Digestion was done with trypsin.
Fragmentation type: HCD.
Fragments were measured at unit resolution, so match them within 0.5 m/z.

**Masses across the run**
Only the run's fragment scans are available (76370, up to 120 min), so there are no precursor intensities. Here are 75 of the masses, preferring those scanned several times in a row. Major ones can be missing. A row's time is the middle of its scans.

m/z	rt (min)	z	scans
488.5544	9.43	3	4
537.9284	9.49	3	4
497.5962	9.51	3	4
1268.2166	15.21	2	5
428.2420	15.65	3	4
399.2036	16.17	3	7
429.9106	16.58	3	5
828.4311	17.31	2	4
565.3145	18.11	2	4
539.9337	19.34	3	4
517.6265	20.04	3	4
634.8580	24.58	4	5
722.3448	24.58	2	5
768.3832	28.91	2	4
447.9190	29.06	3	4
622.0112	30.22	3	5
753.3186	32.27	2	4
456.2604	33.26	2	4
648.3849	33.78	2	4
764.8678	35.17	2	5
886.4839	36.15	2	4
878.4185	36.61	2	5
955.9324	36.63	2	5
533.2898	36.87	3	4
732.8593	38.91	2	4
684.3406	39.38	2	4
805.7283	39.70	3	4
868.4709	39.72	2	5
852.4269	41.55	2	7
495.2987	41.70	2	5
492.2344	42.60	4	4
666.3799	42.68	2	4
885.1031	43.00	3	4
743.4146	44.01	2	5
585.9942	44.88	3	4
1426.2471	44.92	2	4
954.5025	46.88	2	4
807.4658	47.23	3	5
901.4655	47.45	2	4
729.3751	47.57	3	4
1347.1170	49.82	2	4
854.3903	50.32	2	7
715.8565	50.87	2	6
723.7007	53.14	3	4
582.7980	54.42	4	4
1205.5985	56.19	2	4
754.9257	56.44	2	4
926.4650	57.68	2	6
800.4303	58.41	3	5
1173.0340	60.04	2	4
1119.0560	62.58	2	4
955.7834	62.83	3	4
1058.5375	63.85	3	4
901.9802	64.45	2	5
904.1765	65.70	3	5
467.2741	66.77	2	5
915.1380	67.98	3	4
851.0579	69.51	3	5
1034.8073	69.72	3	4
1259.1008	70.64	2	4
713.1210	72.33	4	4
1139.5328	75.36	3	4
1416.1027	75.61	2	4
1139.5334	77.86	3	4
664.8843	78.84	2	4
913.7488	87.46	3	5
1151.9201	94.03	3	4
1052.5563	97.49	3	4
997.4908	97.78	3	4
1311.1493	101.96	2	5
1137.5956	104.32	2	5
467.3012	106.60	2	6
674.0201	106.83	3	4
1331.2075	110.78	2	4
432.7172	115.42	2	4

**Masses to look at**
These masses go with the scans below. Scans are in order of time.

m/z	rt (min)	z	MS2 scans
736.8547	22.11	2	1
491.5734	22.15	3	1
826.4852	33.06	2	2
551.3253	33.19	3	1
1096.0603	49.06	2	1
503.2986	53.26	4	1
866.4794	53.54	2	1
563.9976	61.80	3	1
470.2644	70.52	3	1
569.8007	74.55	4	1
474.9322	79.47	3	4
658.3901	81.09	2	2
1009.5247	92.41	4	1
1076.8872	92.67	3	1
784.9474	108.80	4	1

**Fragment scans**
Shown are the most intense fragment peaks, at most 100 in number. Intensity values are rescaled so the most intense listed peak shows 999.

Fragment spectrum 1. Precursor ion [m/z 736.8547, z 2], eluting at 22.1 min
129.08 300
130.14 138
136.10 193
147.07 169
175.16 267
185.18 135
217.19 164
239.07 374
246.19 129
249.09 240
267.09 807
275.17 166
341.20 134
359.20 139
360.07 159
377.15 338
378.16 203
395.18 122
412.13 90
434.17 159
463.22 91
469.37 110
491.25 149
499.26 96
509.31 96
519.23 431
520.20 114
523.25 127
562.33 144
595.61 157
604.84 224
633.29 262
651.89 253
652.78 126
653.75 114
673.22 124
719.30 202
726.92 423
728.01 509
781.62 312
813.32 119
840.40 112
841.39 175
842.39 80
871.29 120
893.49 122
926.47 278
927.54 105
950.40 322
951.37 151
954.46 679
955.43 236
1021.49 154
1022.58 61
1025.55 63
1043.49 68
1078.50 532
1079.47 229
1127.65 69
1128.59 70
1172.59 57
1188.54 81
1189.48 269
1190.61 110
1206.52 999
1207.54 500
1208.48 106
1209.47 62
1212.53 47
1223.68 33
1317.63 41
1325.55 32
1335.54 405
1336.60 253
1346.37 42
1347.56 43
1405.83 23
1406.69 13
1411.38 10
Matches:
  HEQGAGFIAQGMAR [very high]
Fragment assignments:
y1: 175.16
y2: 246.19
y3: 377.15
y5: 562.33
y6: 633.29
y8: 893.49
y9: 950.40
y10: 1021.49
y11: 1078.50
y12: 1206.52
y13: 1335.54
b2: 267.09
b3: 395.18
b5: 523.25
b8: 840.40
y3-H2O: 359.20
y3-NH3: 360.07
y12-H2O: 1188.54
y13-H2O: 1317.63
b2-H2O: 249.09
a2: 239.07
y4 or b4-H2O: 434.17
precursor-H2O(2+): 728.01
y9+i: 951.37
y10+i: 1022.58
y12+i: 1207.54
y13+i: 1336.60

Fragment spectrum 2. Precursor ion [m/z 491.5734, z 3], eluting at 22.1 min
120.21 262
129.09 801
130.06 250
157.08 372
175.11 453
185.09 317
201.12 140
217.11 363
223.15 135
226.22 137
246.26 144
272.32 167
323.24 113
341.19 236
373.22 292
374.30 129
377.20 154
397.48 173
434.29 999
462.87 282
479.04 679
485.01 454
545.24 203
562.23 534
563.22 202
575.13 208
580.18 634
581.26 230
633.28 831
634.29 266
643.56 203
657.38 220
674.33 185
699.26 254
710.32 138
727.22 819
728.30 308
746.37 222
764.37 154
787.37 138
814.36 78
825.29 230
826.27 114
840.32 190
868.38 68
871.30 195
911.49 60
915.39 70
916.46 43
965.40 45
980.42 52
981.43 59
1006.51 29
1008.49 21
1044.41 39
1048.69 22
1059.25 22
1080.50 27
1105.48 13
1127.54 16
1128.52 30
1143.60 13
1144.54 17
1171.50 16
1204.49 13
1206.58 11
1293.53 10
The same neutral mass as scan 1, at another charge and at about the same time. Shared peaks include that scan's b8, y1, y2, y3, y5, y6 and y12.
Matches:
  HEQGAGFIAQGMAR [very high]
Fragment assignments:
y1: 175.11
y2: 246.26
y3: 377.20
y4: 434.29
y5: 562.23
y6: 633.28
y7: 746.37
y12: 1206.58
b6: 580.18
b7: 727.22
b8: 840.32
b9: 911.49
y1-H2O: 157.08
y5-NH3: 545.24
F immonium: 120.21
b6+i: 581.26
y6+i: 634.29
b7+i: 728.30

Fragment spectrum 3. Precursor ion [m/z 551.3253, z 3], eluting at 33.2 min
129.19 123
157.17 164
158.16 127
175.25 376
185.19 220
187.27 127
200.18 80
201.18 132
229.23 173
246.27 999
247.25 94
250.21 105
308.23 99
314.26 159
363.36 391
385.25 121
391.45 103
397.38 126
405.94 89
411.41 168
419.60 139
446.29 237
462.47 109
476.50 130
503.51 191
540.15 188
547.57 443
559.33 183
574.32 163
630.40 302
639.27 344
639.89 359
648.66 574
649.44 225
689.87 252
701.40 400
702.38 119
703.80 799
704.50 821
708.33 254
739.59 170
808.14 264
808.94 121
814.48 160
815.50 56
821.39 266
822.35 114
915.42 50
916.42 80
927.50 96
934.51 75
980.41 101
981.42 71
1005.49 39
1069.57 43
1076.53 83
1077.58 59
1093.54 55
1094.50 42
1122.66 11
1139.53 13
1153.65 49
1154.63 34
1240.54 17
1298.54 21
Matches:
  SVRRPEIIAAIAEAR [very high]
Fragment assignments:
y1: 175.25
y2: 246.27
y4: 446.29
y5: 559.33
y6: 630.40
y7: 701.40
y8: 814.48
y9: 927.50
y11: 1153.65
b2: 187.27
b4(2+): 250.21
b6(2+): 363.36
b7(2+): 419.60
b8(2+): 476.50
b10: 1093.54
b10(2+): 547.57
b12(2+): 639.27
b13(2+): 703.80
b14(2+): 739.59
y1-H2O: 157.17
y2-NH3: 229.23
b6-NH3: 708.33
b8-NH3: 934.51
y7+i: 702.38
y8+i: 815.50
b10+i: 1094.50
y11+i: 1154.63

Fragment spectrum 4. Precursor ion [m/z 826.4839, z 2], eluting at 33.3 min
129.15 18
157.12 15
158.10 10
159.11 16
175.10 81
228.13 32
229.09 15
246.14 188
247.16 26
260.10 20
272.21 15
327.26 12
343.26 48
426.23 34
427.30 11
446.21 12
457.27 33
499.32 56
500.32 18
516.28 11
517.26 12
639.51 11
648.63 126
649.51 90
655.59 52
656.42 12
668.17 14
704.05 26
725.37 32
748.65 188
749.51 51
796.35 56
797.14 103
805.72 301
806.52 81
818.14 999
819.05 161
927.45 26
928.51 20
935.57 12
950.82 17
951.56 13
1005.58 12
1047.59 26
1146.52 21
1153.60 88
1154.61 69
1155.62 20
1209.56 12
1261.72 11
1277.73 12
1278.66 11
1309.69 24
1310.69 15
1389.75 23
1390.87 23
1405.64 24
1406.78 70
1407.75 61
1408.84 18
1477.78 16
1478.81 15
Same neutral mass as scan 3, at another charge and at about the same time. Shared peaks include scan 3's b13(2+), y1, y2, y4, y9 and y11.
Matches:
  SVRRPEIIAAIAEAR [very high]
Fragment assignments:
y1: 175.10
y2: 246.14
y4: 446.21
y9: 927.45
y11: 1153.60
y12: 1309.69
y12(2+): 655.59
b3: 343.26
b4: 499.32
b6: 725.37
b8: 951.56
b12: 1277.73
b13: 1406.78
b13(2+): 704.05
y2-H2O: 228.13
y8-H2O: 796.35
b13-NH3: 1389.75
a2: 159.11
b4+i: 500.32
y11+i: 1154.61
b12+i: 1278.66
y12+i: 1310.69
b13-NH3+i: 1390.87
b13+i: 1407.75

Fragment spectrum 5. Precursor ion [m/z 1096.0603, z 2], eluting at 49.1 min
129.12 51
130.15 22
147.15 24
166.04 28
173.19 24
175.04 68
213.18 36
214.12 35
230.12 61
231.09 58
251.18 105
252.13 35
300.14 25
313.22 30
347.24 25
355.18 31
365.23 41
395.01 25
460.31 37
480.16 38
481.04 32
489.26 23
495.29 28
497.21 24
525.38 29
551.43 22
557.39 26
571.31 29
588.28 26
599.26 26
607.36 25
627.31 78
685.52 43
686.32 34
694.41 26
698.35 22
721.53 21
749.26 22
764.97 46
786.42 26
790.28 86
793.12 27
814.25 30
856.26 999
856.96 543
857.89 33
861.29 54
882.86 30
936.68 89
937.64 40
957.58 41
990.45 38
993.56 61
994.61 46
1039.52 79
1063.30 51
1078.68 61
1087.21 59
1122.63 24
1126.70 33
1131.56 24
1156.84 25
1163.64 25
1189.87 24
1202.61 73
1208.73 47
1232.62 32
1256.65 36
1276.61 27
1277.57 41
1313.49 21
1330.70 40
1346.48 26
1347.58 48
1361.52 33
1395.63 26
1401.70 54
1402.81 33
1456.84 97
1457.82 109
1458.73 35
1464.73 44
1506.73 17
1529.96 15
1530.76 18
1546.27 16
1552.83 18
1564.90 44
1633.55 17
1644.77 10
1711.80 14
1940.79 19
Matches:
  IHNDFYAQSSALQQQLVTK [very high]
Fragment assignments:
y1: 147.15
y4: 460.31
y5: 588.28
y8: 957.58
y11: 1202.61
y12: 1330.70
y13: 1401.70
y14: 1564.90
y15: 1711.80
y15(2+): 856.26
y18(2+): 1039.52
b2: 251.18
b3: 365.23
b4: 480.16
b5: 627.31
b6: 790.28
b7: 861.29
b12: 1347.58
y1-H2O: 129.12
y2-H2O: 230.12
y5-NH3: 571.31
y6-H2O: 698.35
b13-H2O: 1457.82
a5: 599.26
y13+i: 1402.81

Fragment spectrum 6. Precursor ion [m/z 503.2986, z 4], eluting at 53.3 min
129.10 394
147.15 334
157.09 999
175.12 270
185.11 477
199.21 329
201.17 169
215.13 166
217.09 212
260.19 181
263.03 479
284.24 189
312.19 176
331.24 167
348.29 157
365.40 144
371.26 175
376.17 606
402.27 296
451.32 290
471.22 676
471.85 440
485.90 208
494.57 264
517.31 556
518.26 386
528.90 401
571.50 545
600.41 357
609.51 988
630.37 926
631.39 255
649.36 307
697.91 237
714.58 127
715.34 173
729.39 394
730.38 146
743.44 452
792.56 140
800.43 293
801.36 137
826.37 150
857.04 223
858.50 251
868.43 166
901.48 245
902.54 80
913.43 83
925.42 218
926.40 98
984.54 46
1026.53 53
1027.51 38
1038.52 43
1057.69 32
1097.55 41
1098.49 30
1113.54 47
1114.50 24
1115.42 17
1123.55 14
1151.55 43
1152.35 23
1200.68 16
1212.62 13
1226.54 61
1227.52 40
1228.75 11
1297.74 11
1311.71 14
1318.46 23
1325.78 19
Matches:
  ALIEQRLEGVTAEVVKVR [very high]
Fragment assignments:
y1: 175.12
y3: 402.27
y5: 600.41
y6: 729.39
y6(2+): 365.40
y7: 800.43
y8: 901.48
y8(2+): 451.32
y10: 1057.69
y14(2+): 792.56
y14(3+): 528.90
y15(2+): 857.04
y16(2+): 913.43
y16(3+): 609.51
b2: 185.11
a2 or y1-H2O: 157.09
y6+i: 730.38
y7+i: 801.36
y8+i: 902.54

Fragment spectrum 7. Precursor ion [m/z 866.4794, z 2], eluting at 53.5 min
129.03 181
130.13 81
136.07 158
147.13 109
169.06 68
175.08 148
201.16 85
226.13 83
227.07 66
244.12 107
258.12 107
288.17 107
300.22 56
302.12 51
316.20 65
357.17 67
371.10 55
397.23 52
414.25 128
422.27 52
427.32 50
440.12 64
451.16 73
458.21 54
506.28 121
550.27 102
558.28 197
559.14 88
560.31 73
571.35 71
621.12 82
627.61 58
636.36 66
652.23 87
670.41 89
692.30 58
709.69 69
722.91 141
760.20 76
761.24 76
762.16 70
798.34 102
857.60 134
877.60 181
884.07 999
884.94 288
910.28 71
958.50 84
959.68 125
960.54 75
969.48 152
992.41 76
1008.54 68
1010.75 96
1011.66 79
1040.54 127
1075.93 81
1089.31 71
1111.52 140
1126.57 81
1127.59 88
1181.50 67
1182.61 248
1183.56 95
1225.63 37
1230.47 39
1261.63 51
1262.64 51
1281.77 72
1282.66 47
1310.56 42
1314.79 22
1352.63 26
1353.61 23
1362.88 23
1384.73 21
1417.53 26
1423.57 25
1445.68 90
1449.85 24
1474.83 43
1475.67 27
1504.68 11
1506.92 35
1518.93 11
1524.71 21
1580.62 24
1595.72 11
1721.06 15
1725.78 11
Matches:
  AGPGPAVAAAAAGGSLVPAAR [very high]
Fragment assignments:
y1: 175.08
y4: 414.25
y11: 969.48
y12: 1040.54
y13: 1111.52
y14: 1182.61
y15: 1281.77
y16: 1352.63
y17: 1449.85
y18: 1506.92
b2: 129.03
b3: 226.13
b6: 451.16
b7: 550.27
b9: 692.30
y3-NH3: 300.22
y4-NH3: 397.23
precursor-H2O(2+): 857.60
y14+i: 1183.56
y15+i: 1282.66
y16+i: 1353.61

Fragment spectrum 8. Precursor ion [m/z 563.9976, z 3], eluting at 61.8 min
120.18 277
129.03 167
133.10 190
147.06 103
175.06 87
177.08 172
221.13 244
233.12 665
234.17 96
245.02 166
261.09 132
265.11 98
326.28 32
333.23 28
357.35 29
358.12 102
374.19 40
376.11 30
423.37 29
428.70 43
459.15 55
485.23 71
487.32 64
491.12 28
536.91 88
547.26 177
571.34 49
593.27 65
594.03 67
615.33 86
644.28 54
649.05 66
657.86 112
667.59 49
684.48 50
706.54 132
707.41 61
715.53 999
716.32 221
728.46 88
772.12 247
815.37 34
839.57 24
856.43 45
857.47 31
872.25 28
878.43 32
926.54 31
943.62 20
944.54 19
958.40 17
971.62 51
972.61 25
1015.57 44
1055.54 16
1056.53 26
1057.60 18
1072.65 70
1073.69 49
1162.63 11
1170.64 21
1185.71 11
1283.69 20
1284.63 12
Matches:
  FIDELTDKLKLNLK [very high]
Fragment assignments:
y1: 147.06
y3: 374.19
y4: 487.32
y5: 615.33
y6: 728.46
y7: 856.43
y7(2+): 428.70
y8: 971.62
y9: 1072.65
y9(2+): 536.91
y10: 1185.71
y11(2+): 657.86
y12(2+): 715.53
y13(2+): 772.12
b2: 261.09
b3: 376.11
y1-H2O: 129.03
y7-NH3: 839.57
y11-H2O(2+): 649.05
y12-H2O(2+): 706.54
b3-H2O: 358.12
a2: 233.12
y7+i: 857.47
y8+i: 972.61
y9+i: 1073.69

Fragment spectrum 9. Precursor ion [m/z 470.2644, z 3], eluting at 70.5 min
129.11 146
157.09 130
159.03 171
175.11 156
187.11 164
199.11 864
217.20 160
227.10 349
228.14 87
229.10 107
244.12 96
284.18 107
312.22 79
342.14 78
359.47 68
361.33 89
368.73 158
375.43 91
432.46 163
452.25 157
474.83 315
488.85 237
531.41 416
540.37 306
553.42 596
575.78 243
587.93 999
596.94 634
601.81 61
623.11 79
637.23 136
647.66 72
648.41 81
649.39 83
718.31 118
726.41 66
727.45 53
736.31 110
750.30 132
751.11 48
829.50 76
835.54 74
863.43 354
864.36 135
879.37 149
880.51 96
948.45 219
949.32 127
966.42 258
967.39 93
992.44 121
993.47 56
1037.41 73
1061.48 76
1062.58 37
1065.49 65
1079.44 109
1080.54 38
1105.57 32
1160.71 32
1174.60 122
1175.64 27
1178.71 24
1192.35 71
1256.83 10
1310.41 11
Matches:
  ILDDLRHLESVV [very high]
Fragment assignments:
y2: 217.20
y11(2+): 648.41
b2: 227.10
b4(2+): 229.10
b6: 726.41
b7: 863.43
b7(2+): 432.46
b8(2+): 488.85
b9: 1105.57
b9(2+): 553.42
b10(2+): 596.94
b10-H2O: 1174.60
b10-H2O(2+): 587.93
b11-H2O(2+): 637.23
a2 or y2-H2O: 199.11
b7+i: 864.36
b10-H2O+i: 1175.64

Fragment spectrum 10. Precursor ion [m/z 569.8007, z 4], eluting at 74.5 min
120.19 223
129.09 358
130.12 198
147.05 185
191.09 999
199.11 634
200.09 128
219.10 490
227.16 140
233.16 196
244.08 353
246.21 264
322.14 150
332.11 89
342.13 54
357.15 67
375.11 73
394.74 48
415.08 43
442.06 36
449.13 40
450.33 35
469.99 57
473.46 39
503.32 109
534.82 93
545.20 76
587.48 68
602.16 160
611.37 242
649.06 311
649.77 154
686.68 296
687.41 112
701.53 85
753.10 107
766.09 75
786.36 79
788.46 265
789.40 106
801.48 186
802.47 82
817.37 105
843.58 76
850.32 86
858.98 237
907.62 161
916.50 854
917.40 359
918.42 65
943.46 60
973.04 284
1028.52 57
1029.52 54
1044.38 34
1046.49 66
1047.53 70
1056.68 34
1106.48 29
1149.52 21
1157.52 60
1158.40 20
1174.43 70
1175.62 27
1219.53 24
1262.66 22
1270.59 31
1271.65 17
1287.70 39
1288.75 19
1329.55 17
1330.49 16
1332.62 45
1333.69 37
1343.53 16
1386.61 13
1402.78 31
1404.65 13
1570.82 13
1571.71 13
Matches:
  AFLIDDAKDIQEEWVKEVK [very high]
Fragment assignments:
y1: 147.05
y2: 246.21
y3: 375.11
y4: 503.32
y6: 788.46
y6(2+): 394.74
y8: 1046.49
y9: 1174.43
y10: 1287.70
y11: 1402.78
y12(2+): 766.09
y13(2+): 801.48
y13(3+): 534.82
y14(2+): 858.98
y15(2+): 916.50
y15(3+): 611.37
y16(2+): 973.04
y16(3+): 649.06
y17(3+): 686.68
b2: 219.10
b3: 332.11
y1-H2O: 129.09
y3-H2O: 357.15
y8-H2O: 1028.52
y9-NH3: 1157.52
y10-NH3: 1270.59
y15-H2O(2+): 907.62
b18-H2O(2+): 1056.68
a2: 191.09
F immonium: 120.19
y6+i: 789.40
y9-NH3+i: 1158.40
y9+i: 1175.62
y10-NH3+i: 1271.65
y10+i: 1288.75

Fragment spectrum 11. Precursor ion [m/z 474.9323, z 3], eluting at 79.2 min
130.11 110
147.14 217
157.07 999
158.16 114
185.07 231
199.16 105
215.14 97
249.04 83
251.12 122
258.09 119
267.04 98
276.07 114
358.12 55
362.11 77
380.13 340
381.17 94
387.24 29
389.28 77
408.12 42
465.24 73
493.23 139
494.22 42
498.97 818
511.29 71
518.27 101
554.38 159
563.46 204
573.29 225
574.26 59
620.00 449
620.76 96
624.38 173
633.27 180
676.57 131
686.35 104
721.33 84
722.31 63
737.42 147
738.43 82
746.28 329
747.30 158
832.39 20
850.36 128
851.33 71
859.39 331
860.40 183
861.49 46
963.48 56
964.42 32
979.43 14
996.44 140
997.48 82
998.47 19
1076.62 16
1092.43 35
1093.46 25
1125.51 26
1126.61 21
Matches:
  ALLEHLIDELEK [very high]
Fragment assignments:
y1: 147.14
y2: 276.07
y3: 389.28
y4: 518.27
y5: 633.27
y6: 746.28
y7: 859.39
y8: 996.44
y8(2+): 498.97
y9: 1125.51
y9(2+): 563.46
y10(2+): 620.00
y11(2+): 676.57
b2: 185.07
y2-H2O: 258.09
y9-H2O(2+): 554.38
a2: 157.07
y6+i: 747.30
y7+i: 860.40
y8+i: 997.48
y9+i: 1126.61

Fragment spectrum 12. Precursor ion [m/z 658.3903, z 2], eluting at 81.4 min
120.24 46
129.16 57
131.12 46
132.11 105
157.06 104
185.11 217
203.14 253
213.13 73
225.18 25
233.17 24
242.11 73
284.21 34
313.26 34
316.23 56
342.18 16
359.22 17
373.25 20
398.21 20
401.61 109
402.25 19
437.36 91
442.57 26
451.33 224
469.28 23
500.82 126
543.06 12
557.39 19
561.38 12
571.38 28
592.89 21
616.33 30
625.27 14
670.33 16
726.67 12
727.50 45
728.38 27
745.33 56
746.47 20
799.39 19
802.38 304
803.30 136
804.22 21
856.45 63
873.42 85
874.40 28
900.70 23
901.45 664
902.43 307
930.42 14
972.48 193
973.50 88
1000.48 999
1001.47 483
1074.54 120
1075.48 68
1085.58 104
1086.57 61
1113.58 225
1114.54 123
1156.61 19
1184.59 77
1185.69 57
Matches:
  RLQAFEGVVIAI [very high]
Fragment assignments:
y1: 132.11
y2: 203.14
y3: 316.23
y6: 571.38
b4: 469.28
b5: 616.33
b6: 745.33
b7: 802.38
b7(2+): 401.61
b8: 901.45
b9: 1000.48
b9(2+): 500.82
b10: 1113.58
b11: 1184.59
b11(2+): 592.89
y2-H2O: 185.11
b6-H2O: 727.50
a1: 129.16
a2: 242.11
a8: 873.42
a9: 972.48
a10: 1085.58
b4-H2O or b8(2+): 451.33
b6+i: 746.47
b7+i: 803.30
b8+i: 902.43
b9+i: 1001.47
b10+i: 1114.54
b11+i: 1185.69

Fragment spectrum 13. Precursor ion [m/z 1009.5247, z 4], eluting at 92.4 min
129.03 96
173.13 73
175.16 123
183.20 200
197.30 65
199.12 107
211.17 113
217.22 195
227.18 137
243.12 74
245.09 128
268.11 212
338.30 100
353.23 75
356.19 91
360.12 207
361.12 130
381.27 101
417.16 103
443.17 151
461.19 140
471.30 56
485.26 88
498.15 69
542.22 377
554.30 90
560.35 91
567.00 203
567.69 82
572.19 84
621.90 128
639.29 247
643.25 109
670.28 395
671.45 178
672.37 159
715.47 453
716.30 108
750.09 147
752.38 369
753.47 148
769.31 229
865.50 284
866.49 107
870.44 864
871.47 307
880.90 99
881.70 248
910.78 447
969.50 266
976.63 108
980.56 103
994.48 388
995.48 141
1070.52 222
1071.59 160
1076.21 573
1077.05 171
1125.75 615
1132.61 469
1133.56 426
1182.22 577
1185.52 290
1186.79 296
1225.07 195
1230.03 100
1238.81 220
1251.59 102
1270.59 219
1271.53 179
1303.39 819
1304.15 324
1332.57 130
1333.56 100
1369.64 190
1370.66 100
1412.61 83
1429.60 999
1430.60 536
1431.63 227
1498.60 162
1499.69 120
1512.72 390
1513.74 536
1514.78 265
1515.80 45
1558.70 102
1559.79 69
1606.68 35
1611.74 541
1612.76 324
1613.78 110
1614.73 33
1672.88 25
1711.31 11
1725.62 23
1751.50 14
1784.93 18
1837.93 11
Matches:
  AEETSNRVINGVVELPKDQAVLIEPFDTVTVQGFYR with an M+1 precursor [moderate]
  AEETSNRVIN(+0.98)GVVELPKDQAVLIEPFDTVTVQGFYR [very low]
Fragment assignments, assuming the first:
y1: 175.16
y3: 485.26
y3(2+): 243.12
y4: 542.22
y5: 670.28
y6: 769.31
y7: 870.44
y8: 969.50
y9: 1070.52
y10: 1185.52
y11: 1332.57
y12: 1429.60
y12(2+): 715.47
y13: 1558.70
y15: 1784.93
b12: 1270.59
b13: 1369.64
b14: 1498.60
b14(2+): 750.09
b15: 1611.74
b18(2+): 976.63
b20(2+): 1076.21
b21(2+): 1125.75
b22(2+): 1182.22
b23(2+): 1238.81
b24(2+): 1303.39
y12-NH3: 1412.61
a2: 173.13
y5+i: 671.45
y7+i: 871.47
y9+i: 1071.59
b12+i: 1271.53
y11+i: 1333.56
b13+i: 1370.66
y12+i: 1430.60
b14+i: 1499.69
y13+i: 1559.79
b15+i: 1612.76

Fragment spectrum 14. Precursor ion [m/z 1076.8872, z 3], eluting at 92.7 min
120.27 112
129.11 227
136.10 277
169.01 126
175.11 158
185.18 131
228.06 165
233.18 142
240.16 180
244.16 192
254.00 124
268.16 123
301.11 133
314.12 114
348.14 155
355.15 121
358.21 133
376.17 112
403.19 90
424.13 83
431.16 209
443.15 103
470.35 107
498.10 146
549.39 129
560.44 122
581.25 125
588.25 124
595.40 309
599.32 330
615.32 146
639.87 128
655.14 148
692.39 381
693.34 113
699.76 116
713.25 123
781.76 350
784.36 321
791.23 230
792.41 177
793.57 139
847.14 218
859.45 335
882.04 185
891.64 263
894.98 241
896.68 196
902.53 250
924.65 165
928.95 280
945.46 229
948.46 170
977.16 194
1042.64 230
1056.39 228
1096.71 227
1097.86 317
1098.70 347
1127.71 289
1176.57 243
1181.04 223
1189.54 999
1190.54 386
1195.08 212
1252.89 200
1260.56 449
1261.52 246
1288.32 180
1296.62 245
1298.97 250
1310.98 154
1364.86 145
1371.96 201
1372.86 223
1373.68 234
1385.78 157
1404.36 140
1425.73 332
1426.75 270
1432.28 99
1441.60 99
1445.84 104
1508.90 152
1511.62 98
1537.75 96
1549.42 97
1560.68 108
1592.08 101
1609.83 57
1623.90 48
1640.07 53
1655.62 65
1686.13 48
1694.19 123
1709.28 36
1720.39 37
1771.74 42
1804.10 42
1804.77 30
Matches:
  SRILEPGMVLTVEPGLYIAPDADVPEQYR [very high]
Fragment assignments:
y1: 175.11
y5: 692.39
y10: 1189.54
y11: 1260.56
y12: 1373.68
y16(2+): 902.53
b2: 244.16
b4: 470.35
b5: 599.32
b10: 1096.71
b12: 1296.62
b13: 1425.73
b16(2+): 847.14
b17(2+): 928.95
b5-H2O: 581.25
y4 or y10(2+): 595.40
Y immonium: 136.10
y5+i: 693.34
y10+i: 1190.54
y11+i: 1261.52
b13+i: 1426.75

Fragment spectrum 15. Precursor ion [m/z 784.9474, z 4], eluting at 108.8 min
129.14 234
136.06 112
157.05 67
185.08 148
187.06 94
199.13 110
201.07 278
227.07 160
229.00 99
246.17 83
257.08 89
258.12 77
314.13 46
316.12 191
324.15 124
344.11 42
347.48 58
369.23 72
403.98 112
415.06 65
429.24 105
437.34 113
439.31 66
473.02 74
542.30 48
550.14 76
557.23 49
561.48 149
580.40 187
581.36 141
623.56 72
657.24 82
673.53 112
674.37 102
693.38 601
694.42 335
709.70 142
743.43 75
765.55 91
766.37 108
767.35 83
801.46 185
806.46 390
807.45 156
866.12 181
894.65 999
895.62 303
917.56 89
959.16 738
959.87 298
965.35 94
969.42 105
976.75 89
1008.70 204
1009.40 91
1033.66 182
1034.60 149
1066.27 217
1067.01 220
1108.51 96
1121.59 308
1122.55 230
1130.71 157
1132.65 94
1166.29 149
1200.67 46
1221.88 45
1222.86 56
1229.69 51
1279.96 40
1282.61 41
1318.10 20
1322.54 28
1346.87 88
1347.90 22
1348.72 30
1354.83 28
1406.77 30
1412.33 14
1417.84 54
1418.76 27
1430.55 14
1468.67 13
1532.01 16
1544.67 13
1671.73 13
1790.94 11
Matches:
  AGKPLLIIAEDVEGEALATLVVNTM(+15.99)RGIVK [very high]
Fragment assignments:
y2: 246.17
y9: 1033.66
y10: 1132.65
y11(2+): 623.56
y12: 1346.87
y13: 1417.84
y13(2+): 709.70
y15(2+): 801.46
y16(2+): 866.12
y17(2+): 894.65
y18(2+): 959.16
y19(2+): 1008.70
y20(2+): 1066.27
y21(2+): 1130.71
y22(2+): 1166.29
y23(2+): 1222.86
b3: 257.08
b6: 580.40
b7: 693.38
b7(2+): 347.48
b8: 806.46
b8(2+): 403.98
b11: 1121.59
b11(2+): 561.48
b14: 1406.77
b18: 1790.94
y8-NH3: 917.56
b24-H2O(2+): 1200.67
b2 or b3(2+): 129.14
a3 or y2-NH3: 229.00
b7+i: 694.42
b8+i: 807.45
y9+i: 1034.60
b11+i: 1122.55
y12+i: 1347.90
y13+i: 1418.76

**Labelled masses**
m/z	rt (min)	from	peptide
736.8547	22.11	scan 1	HEQGAGFIAQGMAR
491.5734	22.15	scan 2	HEQGAGFIAQGMAR
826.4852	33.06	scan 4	SVRRPEIIAAIAEAR
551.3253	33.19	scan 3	SVRRPEIIAAIAEAR
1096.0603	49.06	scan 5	IHNDFYAQSSALQQQLVTK
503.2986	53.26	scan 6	ALIEQRLEGVTAEVVKVR
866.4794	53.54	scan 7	AGPGPAVAAAAAGGSLVPAAR
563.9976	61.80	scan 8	FIDELTDKLKLNLK
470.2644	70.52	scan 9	ILDDLRHLESVV
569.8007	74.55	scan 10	AFLIDDAKDIQEEWVKEVK
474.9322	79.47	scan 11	ALLEHLIDELEK
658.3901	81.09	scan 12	RLQAFEGVVIAI
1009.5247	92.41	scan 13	AEETSNRVINGVVELPKDQAVLIEPFDTVTVQGFYR with an M+1 precursor (uncertain)
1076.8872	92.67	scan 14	SRILEPGMVLTVEPGLYIAPDADVPEQYR
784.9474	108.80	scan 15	AGKPLLIIAEDVEGEALATLVVNTM(+15.99)RGIVK